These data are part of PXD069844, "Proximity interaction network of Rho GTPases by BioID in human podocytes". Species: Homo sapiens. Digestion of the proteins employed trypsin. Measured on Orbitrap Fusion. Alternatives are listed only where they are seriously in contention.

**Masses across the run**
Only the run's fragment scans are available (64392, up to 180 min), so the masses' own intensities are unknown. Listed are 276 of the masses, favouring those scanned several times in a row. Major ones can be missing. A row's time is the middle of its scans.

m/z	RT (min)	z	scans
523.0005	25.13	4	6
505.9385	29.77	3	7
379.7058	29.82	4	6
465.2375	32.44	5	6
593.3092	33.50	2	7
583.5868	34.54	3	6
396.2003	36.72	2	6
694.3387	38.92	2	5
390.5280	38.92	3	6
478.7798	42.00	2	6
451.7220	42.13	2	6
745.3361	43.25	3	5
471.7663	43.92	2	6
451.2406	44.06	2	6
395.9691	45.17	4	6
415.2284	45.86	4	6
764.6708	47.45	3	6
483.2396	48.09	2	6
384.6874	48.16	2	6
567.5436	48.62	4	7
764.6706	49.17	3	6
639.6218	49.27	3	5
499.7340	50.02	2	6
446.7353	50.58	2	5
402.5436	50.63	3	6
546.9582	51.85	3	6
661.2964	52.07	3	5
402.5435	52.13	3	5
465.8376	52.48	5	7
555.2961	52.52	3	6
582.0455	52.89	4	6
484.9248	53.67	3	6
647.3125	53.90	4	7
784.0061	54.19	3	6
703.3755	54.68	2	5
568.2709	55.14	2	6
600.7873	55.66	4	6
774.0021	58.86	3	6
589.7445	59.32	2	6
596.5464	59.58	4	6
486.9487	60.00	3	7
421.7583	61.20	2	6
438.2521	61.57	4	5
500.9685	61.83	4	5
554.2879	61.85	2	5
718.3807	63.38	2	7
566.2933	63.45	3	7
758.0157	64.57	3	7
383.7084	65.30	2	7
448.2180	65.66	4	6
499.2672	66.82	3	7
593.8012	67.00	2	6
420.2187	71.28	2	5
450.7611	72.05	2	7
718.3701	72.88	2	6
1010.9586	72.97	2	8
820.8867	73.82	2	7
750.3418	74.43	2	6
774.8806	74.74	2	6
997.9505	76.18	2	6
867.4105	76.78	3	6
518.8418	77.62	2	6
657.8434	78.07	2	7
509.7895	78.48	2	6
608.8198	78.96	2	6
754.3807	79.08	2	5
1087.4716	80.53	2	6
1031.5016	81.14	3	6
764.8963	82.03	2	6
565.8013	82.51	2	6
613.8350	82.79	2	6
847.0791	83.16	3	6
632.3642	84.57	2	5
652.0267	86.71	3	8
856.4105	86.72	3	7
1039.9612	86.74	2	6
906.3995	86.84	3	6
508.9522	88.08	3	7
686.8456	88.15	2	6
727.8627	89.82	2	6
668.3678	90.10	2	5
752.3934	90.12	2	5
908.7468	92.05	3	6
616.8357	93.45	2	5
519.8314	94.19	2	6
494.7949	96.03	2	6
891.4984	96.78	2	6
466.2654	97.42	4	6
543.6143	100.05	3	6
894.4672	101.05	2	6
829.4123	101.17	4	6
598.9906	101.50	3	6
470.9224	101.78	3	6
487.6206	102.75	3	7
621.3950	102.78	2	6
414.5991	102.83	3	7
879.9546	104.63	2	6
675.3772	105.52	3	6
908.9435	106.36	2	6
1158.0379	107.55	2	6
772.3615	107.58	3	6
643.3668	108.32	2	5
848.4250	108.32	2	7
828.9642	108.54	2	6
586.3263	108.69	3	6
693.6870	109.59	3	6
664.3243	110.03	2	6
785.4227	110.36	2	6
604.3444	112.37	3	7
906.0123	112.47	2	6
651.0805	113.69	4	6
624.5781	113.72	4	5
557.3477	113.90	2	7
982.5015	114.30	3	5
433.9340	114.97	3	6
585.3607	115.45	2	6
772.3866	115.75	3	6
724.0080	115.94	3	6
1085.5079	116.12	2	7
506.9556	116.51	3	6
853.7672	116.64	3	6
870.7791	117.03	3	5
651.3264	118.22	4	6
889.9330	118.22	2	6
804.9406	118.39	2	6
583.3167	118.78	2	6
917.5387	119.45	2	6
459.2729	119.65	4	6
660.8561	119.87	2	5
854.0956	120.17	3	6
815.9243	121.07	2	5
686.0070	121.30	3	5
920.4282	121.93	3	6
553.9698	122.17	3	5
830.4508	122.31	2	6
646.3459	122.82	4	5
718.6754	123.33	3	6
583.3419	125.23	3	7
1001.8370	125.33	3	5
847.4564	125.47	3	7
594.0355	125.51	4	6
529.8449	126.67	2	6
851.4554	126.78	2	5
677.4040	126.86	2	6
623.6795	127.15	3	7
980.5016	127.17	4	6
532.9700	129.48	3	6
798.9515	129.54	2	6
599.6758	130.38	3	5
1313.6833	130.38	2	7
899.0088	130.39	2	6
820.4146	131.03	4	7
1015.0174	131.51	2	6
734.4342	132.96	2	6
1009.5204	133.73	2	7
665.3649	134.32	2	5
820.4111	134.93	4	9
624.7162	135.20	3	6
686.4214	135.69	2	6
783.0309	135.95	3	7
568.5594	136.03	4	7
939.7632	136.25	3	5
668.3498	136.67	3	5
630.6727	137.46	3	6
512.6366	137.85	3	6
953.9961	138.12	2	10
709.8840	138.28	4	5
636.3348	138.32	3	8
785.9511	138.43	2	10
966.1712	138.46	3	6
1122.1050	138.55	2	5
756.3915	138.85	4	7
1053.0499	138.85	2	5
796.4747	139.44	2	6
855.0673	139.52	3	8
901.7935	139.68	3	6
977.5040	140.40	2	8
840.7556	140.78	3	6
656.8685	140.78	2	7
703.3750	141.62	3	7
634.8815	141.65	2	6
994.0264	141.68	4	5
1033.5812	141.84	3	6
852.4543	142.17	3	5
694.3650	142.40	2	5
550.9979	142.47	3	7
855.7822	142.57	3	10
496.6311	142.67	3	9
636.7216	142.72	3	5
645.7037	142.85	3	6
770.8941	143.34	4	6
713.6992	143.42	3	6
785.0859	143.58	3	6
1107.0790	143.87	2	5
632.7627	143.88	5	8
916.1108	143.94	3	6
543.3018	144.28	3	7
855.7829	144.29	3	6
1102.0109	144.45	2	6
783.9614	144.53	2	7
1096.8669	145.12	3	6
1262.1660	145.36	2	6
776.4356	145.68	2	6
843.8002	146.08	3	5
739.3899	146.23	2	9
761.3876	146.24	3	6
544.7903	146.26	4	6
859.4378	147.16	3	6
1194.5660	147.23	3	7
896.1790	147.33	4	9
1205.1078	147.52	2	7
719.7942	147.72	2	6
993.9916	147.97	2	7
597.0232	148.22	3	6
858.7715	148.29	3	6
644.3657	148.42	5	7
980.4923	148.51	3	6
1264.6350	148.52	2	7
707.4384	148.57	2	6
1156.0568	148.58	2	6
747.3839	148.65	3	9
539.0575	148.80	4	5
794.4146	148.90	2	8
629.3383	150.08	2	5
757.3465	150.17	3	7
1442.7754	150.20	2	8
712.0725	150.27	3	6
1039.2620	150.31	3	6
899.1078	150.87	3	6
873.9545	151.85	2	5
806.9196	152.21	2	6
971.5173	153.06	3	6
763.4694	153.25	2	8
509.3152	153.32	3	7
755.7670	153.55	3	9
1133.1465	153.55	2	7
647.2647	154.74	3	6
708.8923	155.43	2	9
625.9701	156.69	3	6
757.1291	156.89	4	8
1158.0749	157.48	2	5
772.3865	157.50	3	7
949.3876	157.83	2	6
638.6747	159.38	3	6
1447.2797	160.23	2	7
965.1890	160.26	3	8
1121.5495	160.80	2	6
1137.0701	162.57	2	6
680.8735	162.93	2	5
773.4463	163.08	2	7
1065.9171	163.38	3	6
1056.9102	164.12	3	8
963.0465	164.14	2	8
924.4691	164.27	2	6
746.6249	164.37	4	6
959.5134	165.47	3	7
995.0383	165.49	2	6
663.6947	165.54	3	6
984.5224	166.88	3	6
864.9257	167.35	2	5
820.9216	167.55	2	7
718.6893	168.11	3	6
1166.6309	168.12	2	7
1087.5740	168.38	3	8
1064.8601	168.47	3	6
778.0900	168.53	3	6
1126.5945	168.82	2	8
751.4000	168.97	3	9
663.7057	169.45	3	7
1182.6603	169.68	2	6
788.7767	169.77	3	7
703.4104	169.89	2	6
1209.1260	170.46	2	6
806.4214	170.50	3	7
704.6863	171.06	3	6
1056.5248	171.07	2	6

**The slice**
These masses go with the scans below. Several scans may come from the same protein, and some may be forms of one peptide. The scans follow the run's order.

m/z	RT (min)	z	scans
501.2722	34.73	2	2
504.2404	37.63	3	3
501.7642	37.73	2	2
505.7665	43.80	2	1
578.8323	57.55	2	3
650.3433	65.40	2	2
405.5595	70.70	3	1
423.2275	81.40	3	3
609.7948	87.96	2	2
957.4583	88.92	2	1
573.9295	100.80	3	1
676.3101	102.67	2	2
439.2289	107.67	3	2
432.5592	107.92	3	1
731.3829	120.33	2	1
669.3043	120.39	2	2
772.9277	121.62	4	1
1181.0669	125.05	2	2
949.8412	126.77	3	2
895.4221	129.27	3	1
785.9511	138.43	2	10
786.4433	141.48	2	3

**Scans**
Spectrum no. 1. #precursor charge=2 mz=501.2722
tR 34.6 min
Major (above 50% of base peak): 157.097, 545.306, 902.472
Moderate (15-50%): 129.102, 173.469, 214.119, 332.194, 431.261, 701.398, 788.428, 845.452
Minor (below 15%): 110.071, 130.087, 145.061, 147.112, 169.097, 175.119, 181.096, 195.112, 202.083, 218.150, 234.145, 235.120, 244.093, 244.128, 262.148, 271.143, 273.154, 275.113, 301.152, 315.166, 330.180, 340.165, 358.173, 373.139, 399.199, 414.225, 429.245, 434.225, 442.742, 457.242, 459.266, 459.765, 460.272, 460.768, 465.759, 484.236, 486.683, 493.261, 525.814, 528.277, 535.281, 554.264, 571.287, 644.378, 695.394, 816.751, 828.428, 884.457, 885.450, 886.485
Interpretation: VGGSGVNVNAK
Probability correct: 99%
Next best: n/a
Protein: Neuroblast differentiation-associated protein AHNAK (AHNAK, Q09666)
Matched peaks:
y1 147.11
y2 218.15
y3 332.19
y4 431.26
y5 545.31
y5++ 273.15
y6 644.38
y7 701.40
y8 788.43
y9 845.45
y10 902.47
b2 157.10
b3 214.12
b4 301.15
b5 358.17
b6 457.24
b7 571.29
y1-NH3 130.09
y3-NH3 315.17
y5-NH3 528.28
y9-NH3 828.43
y9-H2O++ 414.23
y10-H2O 884.46
y10-NH3 885.45
y10-H2O++ 442.74
b5-H2O 340.17
b7-NH3 554.26
a2 129.10
a5 330.18
a6 429.25
int. GS 145.06
int. GGS 202.08
int. SGV 244.13
int. GVN 271.14
int. NVNA 399.20

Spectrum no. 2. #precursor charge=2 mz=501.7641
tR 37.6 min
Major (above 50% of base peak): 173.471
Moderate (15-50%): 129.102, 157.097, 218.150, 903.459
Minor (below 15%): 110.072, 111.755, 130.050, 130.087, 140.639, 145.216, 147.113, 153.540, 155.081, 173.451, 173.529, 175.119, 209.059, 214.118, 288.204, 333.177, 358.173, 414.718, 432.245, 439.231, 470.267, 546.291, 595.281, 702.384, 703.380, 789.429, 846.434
Against scan 1, the neutral mass is about 0.98 Da heavier. Recurring here: that scan's b2, b3, b5, y1 and y2. Moved by the same mass: that scan's y3 to 333.18, y4 to 432.25, y5 to 546.29, y7 to 702.38, y9 to 846.43.
Interpretation: VGGSGVNVN(+0.98)AK
Probability correct: 99%
Next best: n/a
Protein: Neuroblast differentiation-associated protein AHNAK (AHNAK, Q09666)
Matched peaks:
y1 147.11
y2 218.15
y3 333.18
y4 432.25
y5 546.29
y7 702.38
y9 846.43
y10 903.46
b2 157.10
b3 214.12
b5 358.17
y1-NH3 130.09
y9-H2O++ 414.72
b6-H2O 439.23
a2 129.10

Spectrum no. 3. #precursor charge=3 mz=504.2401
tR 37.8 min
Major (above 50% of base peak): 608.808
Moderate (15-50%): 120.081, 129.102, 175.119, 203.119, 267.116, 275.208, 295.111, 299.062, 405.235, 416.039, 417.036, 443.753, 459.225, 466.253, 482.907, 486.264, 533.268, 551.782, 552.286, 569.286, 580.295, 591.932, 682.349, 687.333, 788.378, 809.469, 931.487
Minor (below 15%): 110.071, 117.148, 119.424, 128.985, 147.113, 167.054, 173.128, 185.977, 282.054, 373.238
Interpretation: M(+15.99)FGGPGTASRPSSSR
Probability correct: 90%
Next best: n/a
Protein: Vimentin (VIM, P08670)
Matched peaks:
y1 175.12
y5 533.27
y11++ 551.78
y12++ 580.30
y13++ 608.81
b2 295.11
a2 267.12
parent-CH4SO+++ 482.91
imm(F) 120.08

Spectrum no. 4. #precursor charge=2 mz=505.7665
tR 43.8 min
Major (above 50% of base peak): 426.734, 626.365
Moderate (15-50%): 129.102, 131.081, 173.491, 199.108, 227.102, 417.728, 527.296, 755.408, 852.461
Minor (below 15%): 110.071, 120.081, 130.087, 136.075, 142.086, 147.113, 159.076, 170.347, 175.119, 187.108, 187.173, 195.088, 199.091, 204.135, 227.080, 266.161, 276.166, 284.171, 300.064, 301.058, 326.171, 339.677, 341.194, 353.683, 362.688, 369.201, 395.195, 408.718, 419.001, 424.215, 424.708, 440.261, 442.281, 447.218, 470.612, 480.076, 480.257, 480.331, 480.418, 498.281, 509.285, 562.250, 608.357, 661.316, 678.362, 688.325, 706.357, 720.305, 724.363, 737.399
Interpretation: SAPEVSVGHK
Probability correct: 99%
Next best: n/a
Protein: Neuroblast differentiation-associated protein AHNAK (AHNAK, Q09666)
Matched peaks:
y1 147.11
y2 284.17
y3 341.19
y4 440.26
y5 527.30
y6 626.37
y7 755.41
y8 852.46
y8++ 426.73
b2 159.08
y1-H2O 129.10
y1-NH3 130.09
y2-H2O 266.16
y5-H2O 509.29
y6-H2O 608.36
y7-H2O 737.40
y7-H2O++ 369.20
y8-H2O++ 417.73
a2 131.08
int. VS 187.11
int. GH 195.09
int. PE-CO 199.11
int. PE 227.10
int. PEV 326.17
imm(H) 110.07

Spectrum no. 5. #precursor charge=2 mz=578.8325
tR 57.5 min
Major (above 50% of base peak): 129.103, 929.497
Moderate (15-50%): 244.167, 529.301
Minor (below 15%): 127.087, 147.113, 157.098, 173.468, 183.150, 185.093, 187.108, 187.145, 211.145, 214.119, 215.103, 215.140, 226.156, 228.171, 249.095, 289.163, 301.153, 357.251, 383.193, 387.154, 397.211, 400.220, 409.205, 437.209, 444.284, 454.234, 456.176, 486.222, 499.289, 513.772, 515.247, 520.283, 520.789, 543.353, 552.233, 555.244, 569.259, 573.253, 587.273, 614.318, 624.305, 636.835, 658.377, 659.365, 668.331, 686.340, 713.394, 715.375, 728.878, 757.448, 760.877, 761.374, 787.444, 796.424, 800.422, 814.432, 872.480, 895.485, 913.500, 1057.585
Interpretation: VKGDVDVSLPK
Probability correct: 99%
Next best: n/a
Protein: Neuroblast differentiation-associated protein AHNAK (AHNAK, Q09666)
Matched peaks:
y1 147.11
y2 244.17
y3 357.25
y4 444.28
y5 543.35
y6 658.38
y7 757.45
y8 872.48
y9 929.50
y10 1057.59
y10++ 529.30
b2 228.17
b4 400.22
b5 499.29
b6 614.32
b7 713.39
b8 800.42
b9 913.50
y1-H2O 129.10
y2-H2O 226.16
y10-NH3++ 520.79
b2-NH3 211.15
b4-NH3 383.19
b9-H2O 895.49
int. VS 187.11
int. DV 215.10
int. KGD 301.15
int. GDVD 387.15

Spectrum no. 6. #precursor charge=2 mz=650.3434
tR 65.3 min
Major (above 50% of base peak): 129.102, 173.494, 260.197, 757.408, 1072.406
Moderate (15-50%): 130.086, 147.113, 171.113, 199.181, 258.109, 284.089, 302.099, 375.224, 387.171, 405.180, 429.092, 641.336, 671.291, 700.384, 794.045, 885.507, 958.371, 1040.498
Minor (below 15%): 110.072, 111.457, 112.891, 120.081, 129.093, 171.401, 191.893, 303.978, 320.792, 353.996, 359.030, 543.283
Interpretation: EGDLKGPEVDIK
Probability correct: 50%
Next best: EGDLKGPEVDLK (confidence 50%)
Leucine and isoleucine cannot be told apart here.
Protein: Neuroblast differentiation-associated protein AHNAK (AHNAK, Q09666)
Matched peaks, taking the likeliest candidate:
y1 147.11
y2 260.20
y3 375.22
y6 700.38
y7 757.41
y8 885.51
b3 302.10
b5 543.28
b10 1040.50
y1-H2O 129.10
y1-NH3 130.09
b3-H2O 284.09
b8-NH3++ 405.18
parent-H2O++ 641.34

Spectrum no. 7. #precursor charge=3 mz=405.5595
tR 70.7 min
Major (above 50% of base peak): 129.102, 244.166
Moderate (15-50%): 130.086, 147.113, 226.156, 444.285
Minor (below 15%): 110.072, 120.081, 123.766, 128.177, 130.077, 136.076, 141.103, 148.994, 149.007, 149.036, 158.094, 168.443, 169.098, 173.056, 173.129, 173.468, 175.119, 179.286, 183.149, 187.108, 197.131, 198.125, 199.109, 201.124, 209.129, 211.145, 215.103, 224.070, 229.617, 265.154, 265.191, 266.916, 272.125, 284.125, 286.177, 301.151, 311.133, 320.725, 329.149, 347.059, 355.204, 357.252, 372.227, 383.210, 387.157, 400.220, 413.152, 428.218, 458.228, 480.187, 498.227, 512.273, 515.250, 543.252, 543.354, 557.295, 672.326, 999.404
Relative to scan 5, this peptide measures about 58.01 Da heavier. Shared peaks include that scan's y1, y2, y3, y4 and y5. Shifted by that mass: scan 5's b2 to 286.18, b4 to 458.23, b5 to 557.30, b6 to 672.33.
Interpretation: VK(+58.01)GDVDVSLPK
Probability correct: 75%
Next best: another sequence or form (confidence 25%)
Protein: Neuroblast differentiation-associated protein AHNAK (AHNAK, Q09666), if the peptide is right
Matched peaks:
y1 147.11
y2 244.17
y3 357.25
y4 444.29
y5 543.35
b2 286.18
b4 458.23
b4++ 229.62
b5 557.30
b6 672.33
y1-H2O 129.10
y1-NH3 130.09
y2-H2O 226.16
int. VS-H2O 169.10
int. GD 173.06
int. SL-CO 173.13
int. LP-CO 183.15
int. VS 187.11
int. SL 201.12
int. LP 211.15
int. DV 215.10
int. GDV 272.13
int. GDVD 387.16

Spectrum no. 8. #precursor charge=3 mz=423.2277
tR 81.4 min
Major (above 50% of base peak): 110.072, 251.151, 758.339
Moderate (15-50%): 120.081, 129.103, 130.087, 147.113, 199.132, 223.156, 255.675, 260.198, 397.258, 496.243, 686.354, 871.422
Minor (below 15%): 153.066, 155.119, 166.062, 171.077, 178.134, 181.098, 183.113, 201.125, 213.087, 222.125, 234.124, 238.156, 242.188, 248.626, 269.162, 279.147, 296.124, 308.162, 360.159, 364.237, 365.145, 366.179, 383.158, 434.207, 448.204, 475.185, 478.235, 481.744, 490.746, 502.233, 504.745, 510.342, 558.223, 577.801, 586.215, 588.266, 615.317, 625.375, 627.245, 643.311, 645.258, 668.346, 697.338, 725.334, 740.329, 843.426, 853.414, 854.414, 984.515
Interpretation: ISMPDVDLHLK
Probability correct: 99%
Next best: n/a
Protein: Neuroblast differentiation-associated protein AHNAK (AHNAK, Q09666)
Matched peaks:
y1 147.11
y2 260.20
y3 397.26
y3++ 199.13
y4 510.34
y4++ 255.68
y5 625.38
y10++ 577.80
b2 201.13
b6 643.31
b7 758.34
b8 871.42
b9++ 504.75
y1-H2O 129.10
y1-NH3 130.09
y2-H2O 242.19
b2-H2O 183.11
b7-H2O 740.33
b8-H2O 853.41
a6 615.32
a8 843.43
int. PD 213.09
int. LH-CO 223.16
int. LH 251.15
int. LHL 364.24
int. DLH 366.18
imm(H) 110.07

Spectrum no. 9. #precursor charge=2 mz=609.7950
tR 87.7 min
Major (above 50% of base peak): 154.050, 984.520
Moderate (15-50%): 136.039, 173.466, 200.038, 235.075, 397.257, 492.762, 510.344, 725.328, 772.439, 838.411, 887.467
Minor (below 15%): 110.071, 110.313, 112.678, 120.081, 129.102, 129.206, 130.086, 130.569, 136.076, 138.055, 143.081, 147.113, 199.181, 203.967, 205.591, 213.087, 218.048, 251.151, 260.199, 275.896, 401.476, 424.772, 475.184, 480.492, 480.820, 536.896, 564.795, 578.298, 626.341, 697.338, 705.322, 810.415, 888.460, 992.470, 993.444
Interpretation: SM(+15.99)PDFDLHLK
Probability correct: 99%
Next best: n/a
Protein: Neuroblast differentiation-associated protein AHNAK (AHNAK, Q09666)
Matched peaks:
y1 147.11
y2 260.20
y3 397.26
y4 510.34
y6 772.44
y7 887.47
y8 984.52
y8++ 492.76
b2 235.08
y1-H2O 129.10
y1-NH3 130.09
int. PDFD 475.18
int. PDFDLH 725.33
imm(H) 110.07
imm(F) 120.08

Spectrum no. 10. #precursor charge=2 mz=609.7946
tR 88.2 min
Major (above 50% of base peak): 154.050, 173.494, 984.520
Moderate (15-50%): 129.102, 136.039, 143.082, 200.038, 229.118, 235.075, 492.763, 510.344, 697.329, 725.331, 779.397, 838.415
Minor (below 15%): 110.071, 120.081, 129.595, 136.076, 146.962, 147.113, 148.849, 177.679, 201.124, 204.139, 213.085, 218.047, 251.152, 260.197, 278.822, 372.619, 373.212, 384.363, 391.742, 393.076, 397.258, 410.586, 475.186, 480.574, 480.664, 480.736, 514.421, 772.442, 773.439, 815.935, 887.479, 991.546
Same precursor as scan 9. Recurring here: that scan's y1, y2, y3, y4, y6, y7, y8 and y8++.
Interpretation: SM(+15.99)PDFDLHLK
Probability correct: 99%
Next best: n/a
Protein: Neuroblast differentiation-associated protein AHNAK (AHNAK, Q09666)
Matched peaks:
y1 147.11
y2 260.20
y3 397.26
y4 510.34
y6 772.44
y7 887.48
y8 984.52
y8++ 492.76
b2 235.08
y1-H2O 129.10
int. PDFD 475.19
int. PDFDLH 725.33
imm(H) 110.07
imm(F) 120.08

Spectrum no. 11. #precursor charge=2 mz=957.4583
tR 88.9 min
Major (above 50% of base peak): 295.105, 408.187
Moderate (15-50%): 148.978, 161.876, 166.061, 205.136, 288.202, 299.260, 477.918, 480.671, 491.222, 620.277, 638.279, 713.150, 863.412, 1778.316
Interpretation: (+27.99)-HELTEISNVDVETQSGK
Probability correct: 40%
Next best: another sequence or form (confidence 60%)
Protein: Neuroblast differentiation-associated protein AHNAK (AHNAK, Q09666), if the peptide is right
Matched peaks:
y8 863.41
b1 166.06
b2 295.11
b3 408.19
b5 638.28
b4-H2O 491.22

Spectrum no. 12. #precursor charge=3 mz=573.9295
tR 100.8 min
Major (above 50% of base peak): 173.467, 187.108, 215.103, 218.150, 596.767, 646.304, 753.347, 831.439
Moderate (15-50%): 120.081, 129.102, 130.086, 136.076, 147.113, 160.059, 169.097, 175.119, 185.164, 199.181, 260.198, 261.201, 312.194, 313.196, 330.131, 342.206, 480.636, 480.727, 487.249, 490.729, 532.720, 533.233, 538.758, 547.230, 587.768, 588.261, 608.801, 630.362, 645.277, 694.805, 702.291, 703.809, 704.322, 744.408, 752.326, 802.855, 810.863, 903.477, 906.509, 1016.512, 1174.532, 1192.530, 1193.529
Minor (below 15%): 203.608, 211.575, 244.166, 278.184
Interpretation: VDVDVPDVNIEGPDAK with a calcium ion in place of two protons (+37.947 Da); the site is not settled
Probability correct: 90%
Next best: n/a
Protein: Neuroblast differentiation-associated protein AHNAK (AHNAK, Q09666)
Matched peaks:
y1 147.11
y2 218.15
y5 487.25
y9++ 490.73
y11 1192.53
y11++ 596.77
y12++ 646.30
y13++ 703.81
y14++ 753.35
y15++ 810.86
b2 215.10
y1-H2O 129.10
y1-NH3 130.09
y11-H2O 1174.53
y11-H2O++ 587.77
y11-NH3++ 588.26
y13-H2O++ 694.81
a2 187.11
int. DVD 330.13
y11 isotope 1193.53

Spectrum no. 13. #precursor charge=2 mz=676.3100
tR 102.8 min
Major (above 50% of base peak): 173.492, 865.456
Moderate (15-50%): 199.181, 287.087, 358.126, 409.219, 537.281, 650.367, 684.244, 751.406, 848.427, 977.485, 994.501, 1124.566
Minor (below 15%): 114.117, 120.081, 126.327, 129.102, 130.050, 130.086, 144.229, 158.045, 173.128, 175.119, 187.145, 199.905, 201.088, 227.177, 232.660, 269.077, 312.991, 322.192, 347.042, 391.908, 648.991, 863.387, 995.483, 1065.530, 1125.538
Interpretation: (+27.99)-EEAENTLQSFR
Probability correct: 90%
Next best: n/a
Protein: Vimentin (VIM, P08670)
Matched peaks:
y1 175.12
y2 322.19
y3 409.22
y4 537.28
y5 650.37
y6 751.41
y7 865.46
y8 994.50
y9 1065.53
b1 158.05
b2 287.09
b3 358.13
y7-NH3 848.43
y8-NH3 977.49
b2-H2O 269.08
b6-H2O 684.24
a1 130.05
int. EA 201.09
imm(F) 120.08

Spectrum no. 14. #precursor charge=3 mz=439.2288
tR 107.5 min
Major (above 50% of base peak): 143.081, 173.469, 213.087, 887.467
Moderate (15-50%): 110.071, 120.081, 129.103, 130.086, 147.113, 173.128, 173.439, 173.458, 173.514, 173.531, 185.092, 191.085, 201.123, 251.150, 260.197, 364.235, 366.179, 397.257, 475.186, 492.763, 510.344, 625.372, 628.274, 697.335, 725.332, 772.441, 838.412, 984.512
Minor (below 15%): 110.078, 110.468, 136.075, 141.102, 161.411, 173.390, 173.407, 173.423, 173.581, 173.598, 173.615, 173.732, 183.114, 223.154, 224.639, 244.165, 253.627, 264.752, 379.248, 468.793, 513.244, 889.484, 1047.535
Compared with scan 9, the neutral mass is about 97.09 Da heavier. Shared peaks include that scan's y1, y2, y3, y4, y6, y7, y8 and y8++.
Interpretation: ISMPDFDLHLK
Probability correct: 99%
Next best: n/a
Protein: Neuroblast differentiation-associated protein AHNAK (AHNAK, Q09666)
Matched peaks:
y1 147.11
y2 260.20
y3 397.26
y4 510.34
y5 625.37
y6 772.44
y7 887.47
y8 984.51
y8++ 492.76
b2 201.12
y1-H2O 129.10
y1-NH3 130.09
y3-H2O 379.25
b2-H2O 183.11
a2 173.13
int. LHL 364.24
int. DLH 366.18
int. PDFD 475.19
int. FDLH 513.24
int. PDFDLH 725.33
imm(H) 110.07
imm(F) 120.08

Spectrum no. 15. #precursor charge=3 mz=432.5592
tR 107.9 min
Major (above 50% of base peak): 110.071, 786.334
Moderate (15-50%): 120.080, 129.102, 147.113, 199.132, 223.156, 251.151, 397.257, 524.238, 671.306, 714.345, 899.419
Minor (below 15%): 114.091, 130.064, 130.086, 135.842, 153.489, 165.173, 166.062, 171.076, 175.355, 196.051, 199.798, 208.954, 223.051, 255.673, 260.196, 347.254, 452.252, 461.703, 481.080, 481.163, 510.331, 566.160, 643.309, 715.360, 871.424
Compared with scan 8, this peptide measures about 27.99 Da heavier. Recurring here: that scan's y1, y2, y3, y3++ and y4++. Moved by the same mass: that scan's b6 to 671.31, b7 to 786.33, b8 to 899.42.
Interpretation: (+27.99)-ISMPDVDLHLK
Probability correct: 80%
Next best: IS(+27.99)MPDVDLHLK (confidence 10%)
The doubt is over which residue is modified.
Protein: Neuroblast differentiation-associated protein AHNAK (AHNAK, Q09666)
Matched peaks, taking the likeliest candidate:
y1 147.11
y2 260.20
y3 397.26
y3++ 199.13
y4++ 255.67
b6 671.31
b7 786.33
b8 899.42
y1-H2O 129.10
y1-NH3 130.09
a1 114.09
a6 643.31
a8 871.42
int. LH-CO 223.16
int. LH 251.15
imm(H) 110.07

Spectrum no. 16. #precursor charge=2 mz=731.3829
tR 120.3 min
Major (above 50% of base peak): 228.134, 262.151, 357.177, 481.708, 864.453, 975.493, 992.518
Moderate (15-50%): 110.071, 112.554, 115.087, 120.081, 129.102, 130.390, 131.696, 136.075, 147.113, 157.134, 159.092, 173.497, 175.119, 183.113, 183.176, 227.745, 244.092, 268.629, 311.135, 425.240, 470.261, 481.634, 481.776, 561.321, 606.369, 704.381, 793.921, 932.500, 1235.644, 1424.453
Interpretation: no reliable match

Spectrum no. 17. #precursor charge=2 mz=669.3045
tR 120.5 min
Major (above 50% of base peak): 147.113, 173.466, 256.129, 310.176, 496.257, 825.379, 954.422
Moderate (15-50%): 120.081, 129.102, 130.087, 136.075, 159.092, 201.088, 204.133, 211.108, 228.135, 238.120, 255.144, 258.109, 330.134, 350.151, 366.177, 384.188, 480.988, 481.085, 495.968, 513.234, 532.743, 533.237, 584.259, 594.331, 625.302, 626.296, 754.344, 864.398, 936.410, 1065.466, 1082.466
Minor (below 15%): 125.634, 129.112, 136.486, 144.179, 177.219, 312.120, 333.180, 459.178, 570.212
Interpretation: (+27.99)-NLQEAEEWYK
Probability correct: 90%
Next best: n/a
Protein: Vimentin (VIM, P08670) (or a close relative)
Matched peaks:
y1 147.11
y2 310.18
y3 496.26
y4 625.30
y5 754.34
y6 825.38
y7 954.42
y8 1082.47
b2 256.13
b3 384.19
b4 513.23
y1-H2O 129.10
y1-NH3 130.09
y7-H2O 936.41
y8-NH3 1065.47
y8-H2O++ 532.74
y8-NH3++ 533.24
b2-H2O 238.12
b3-H2O 366.18
a2 228.14
int. EA 201.09
int. QE 258.11
int. WY 350.15
imm(Y) 136.08
imm(W) 159.09

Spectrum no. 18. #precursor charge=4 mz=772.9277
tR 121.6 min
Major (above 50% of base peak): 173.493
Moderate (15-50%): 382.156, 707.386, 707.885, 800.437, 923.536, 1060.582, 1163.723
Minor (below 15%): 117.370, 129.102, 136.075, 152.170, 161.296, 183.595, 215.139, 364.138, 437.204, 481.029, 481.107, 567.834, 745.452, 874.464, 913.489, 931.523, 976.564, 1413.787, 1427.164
Interpretation: GGKPGLTIQAPQLEVSVPSANIEGLEGK(+58.01)LK
Probability correct: 35%
Next best: another sequence or form (confidence 65%)
Protein: Neuroblast differentiation-associated protein AHNAK (AHNAK, Q09666), if the peptide is right
Matched peaks:
y6 745.45
y8 931.52
y13++ 707.39
y15++ 800.44
b10 923.54
y1-H2O 129.10
y3-NH3++ 215.14
y13++ isotope 707.89

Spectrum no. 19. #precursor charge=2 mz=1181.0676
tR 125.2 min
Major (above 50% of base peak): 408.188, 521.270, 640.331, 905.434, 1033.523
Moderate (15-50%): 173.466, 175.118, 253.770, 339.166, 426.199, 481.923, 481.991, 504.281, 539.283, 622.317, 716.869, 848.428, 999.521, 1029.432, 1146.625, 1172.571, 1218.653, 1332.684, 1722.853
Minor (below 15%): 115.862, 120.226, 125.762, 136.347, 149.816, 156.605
Interpretation: (-17.03)-QVQSLTC(+58.01)EVDALKGTNESLER
Probability correct: 99%
Next best: n/a
Protein: Vimentin (VIM, P08670)
Matched peaks:
y1 175.12
y4 504.28
y8 905.43
y9 1033.52
y10 1146.63
y12 1332.68
b3 339.17
b4 426.20
b5 539.28
b6 640.33
b4-H2O 408.19
b5-H2O 521.27
b6-H2O 622.32
parent-NH3++ 1172.57

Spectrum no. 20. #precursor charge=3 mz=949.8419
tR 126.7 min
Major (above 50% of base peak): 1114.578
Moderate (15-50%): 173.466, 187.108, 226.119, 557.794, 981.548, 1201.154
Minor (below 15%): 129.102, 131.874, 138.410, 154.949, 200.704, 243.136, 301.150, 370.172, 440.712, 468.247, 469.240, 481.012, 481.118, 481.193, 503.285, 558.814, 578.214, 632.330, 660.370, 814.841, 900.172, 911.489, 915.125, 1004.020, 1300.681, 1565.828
Interpretation: GGK(+58.01)PGLTIQAPQLEVSVPSANIEGLEGK
Probability correct: 35%
Next best: another sequence or form (confidence 65%)
Protein: Neuroblast differentiation-associated protein AHNAK (AHNAK, Q09666), if the peptide is right
Matched peaks:
y5 503.29
y6 632.33
y11 1114.58
y11++ 557.79
y13 1300.68
b3 301.15
b10 981.55
b13++ 660.37
y1-H2O 129.10
y2-NH3 187.11
int. PQ 226.12
int. LE 243.14
int. PSAN 370.17
int. PQLE 468.25

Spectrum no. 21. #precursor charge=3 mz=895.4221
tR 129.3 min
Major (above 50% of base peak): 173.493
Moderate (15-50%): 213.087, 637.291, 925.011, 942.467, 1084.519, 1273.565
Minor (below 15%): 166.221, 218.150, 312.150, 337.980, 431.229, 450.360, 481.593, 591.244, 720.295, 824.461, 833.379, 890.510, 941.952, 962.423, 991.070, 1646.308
Interpretation: LEGDLTGPSVDVEVPDVELEC(+58.01)PDAK
Probability correct: 90%
Next best: n/a
Protein: Neuroblast differentiation-associated protein AHNAK (AHNAK, Q09666)
Matched peaks:
y2 218.15
y5 591.24
y6 720.30
y7 833.38
y8 962.42
y11 1273.57
y11++ 637.29
b11 1084.52

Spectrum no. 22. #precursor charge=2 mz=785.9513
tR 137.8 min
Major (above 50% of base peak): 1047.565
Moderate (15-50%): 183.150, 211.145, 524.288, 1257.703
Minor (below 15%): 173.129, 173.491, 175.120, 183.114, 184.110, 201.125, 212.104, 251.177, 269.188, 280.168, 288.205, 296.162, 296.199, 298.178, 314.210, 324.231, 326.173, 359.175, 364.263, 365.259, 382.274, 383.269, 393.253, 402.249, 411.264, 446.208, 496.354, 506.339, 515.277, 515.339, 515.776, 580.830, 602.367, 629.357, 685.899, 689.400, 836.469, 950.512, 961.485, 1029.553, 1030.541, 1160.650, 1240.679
Interpretation: ISLPLPNFSSLNLR
Probability correct: 99%
Next best: n/a
Protein: Vimentin (VIM, P08670)
Matched peaks:
y1 175.12
y2 288.21
y3 402.25
y4 515.34
y5 602.37
y6 689.40
y7 836.47
y8 950.51
y9 1047.57
y9++ 524.29
y10 1160.65
y10++ 580.83
y11 1257.70
y11++ 629.36
y12++ 685.90
b2 201.13
b3 314.21
b4 411.26
y9-H2O 1029.55
y9-NH3 1030.54
y9-H2O++ 515.28
y9-NH3++ 515.78
y11-NH3 1240.68
b2-H2O 183.11
b3-H2O 296.20
b4-H2O 393.25
b5-H2O 506.34
a2 173.13
a4 383.27
int. LP-CO 183.15
int. PN-CO 184.11
int. LP 211.15
int. PN 212.10
int. SLP-H2O 280.17
int. SLP 298.18
int. LPL 324.23
int. PNF 359.18
int. PNFS 446.21

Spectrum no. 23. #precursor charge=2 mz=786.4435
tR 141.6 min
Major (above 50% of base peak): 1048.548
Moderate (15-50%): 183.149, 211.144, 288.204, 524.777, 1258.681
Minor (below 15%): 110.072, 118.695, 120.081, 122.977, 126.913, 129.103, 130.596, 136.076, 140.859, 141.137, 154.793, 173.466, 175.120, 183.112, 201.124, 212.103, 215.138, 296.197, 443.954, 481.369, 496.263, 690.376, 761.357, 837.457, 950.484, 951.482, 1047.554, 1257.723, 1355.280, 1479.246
Against scan 22, the neutral mass is about 0.98 Da heavier. Recurring here: that scan's b2, y1 and y2. Moved by the same mass, divided by the ion's charge: that scan's y6 to 690.38, y7 to 837.46, y8 to 951.48, y9 to 1048.55, y9++ to 524.78.
Interpretation: ISLPLPNFSSLN(+0.98)LR
Probability correct: 95%
Next best: n/a
Protein: Vimentin (VIM, P08670)
Matched peaks:
y1 175.12
y2 288.20
y6 690.38
y7 837.46
y8 951.48
y9 1048.55
y9++ 524.78
y11 1258.68
b2 201.12
b2-H2O 183.11
b3-H2O 296.20
int. LP-CO 183.15
int. LP 211.14
int. PN 212.10
imm(F) 120.08

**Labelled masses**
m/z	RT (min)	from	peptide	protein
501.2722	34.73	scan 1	VGGSGVNVNAK	AHNAK
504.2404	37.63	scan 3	M(+15.99)FGGPGTASRPSSSR	VIM
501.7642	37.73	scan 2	VGGSGVNVN(+0.98)AK	AHNAK
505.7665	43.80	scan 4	SAPEVSVGHK	AHNAK
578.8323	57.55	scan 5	VKGDVDVSLPK	AHNAK
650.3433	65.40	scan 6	EGDLKGPEVDIK (I or L uncertain)	AHNAK
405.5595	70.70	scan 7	VK(+58.01)GDVDVSLPK (uncertain)	AHNAK, if the peptide is right
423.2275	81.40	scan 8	ISMPDVDLHLK	AHNAK
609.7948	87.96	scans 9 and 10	SM(+15.99)PDFDLHLK	AHNAK
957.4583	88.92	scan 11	(+27.99)-HELTEISNVDVETQSGK (only a guess)	AHNAK, if the peptide is right
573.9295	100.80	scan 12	VDVDVPDVNIEGPDAK with a calcium ion in place of two protons (+37.947 Da); the site is not settled	AHNAK
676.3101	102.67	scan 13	(+27.99)-EEAENTLQSFR	VIM
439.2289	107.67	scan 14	ISMPDFDLHLK	AHNAK
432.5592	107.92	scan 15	(+27.99)-ISMPDVDLHLK (site uncertain)	AHNAK
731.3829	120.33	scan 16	unassigned	-
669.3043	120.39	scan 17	(+27.99)-NLQEAEEWYK	VIM (or a close relative)
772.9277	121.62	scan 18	GGKPGLTIQAPQLEVSVPSANIEGLEGK(+58.01)LK (only a guess)	AHNAK, if the peptide is right
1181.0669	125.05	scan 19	(-17.03)-QVQSLTC(+58.01)EVDALKGTNESLER	VIM
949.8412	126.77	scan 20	GGK(+58.01)PGLTIQAPQLEVSVPSANIEGLEGK (only a guess)	AHNAK, if the peptide is right
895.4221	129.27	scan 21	LEGDLTGPSVDVEVPDVELEC(+58.01)PDAK	AHNAK
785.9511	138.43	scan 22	ISLPLPNFSSLNLR	VIM
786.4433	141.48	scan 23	ISLPLPNFSSLN(+0.98)LR	VIM

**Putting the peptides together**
- Scans 1, 2, 4, 5, 6, 8, 9, 10, 12, 14, 15 and 21: 9 peptides of Neuroblast differentiation-associated protein AHNAK (AHNAK, Q09666). These scans cover residues 253-263, 332-341, 818-828, 2131-2166, 2579-2589, 2605-2616 and 3186-3201 of its 5890 residues. Scans 7, 11, 18 and 20 may belong here too.
- Scans 3, 13, 17, 19, 22 and 23: 5 peptides of Vimentin (VIM, P08670). These scans cover residues 14-28, 197-207, 283-292, 322-342 and 411-424 of its 466 residues. 1 of the peptides could also come from a close relative.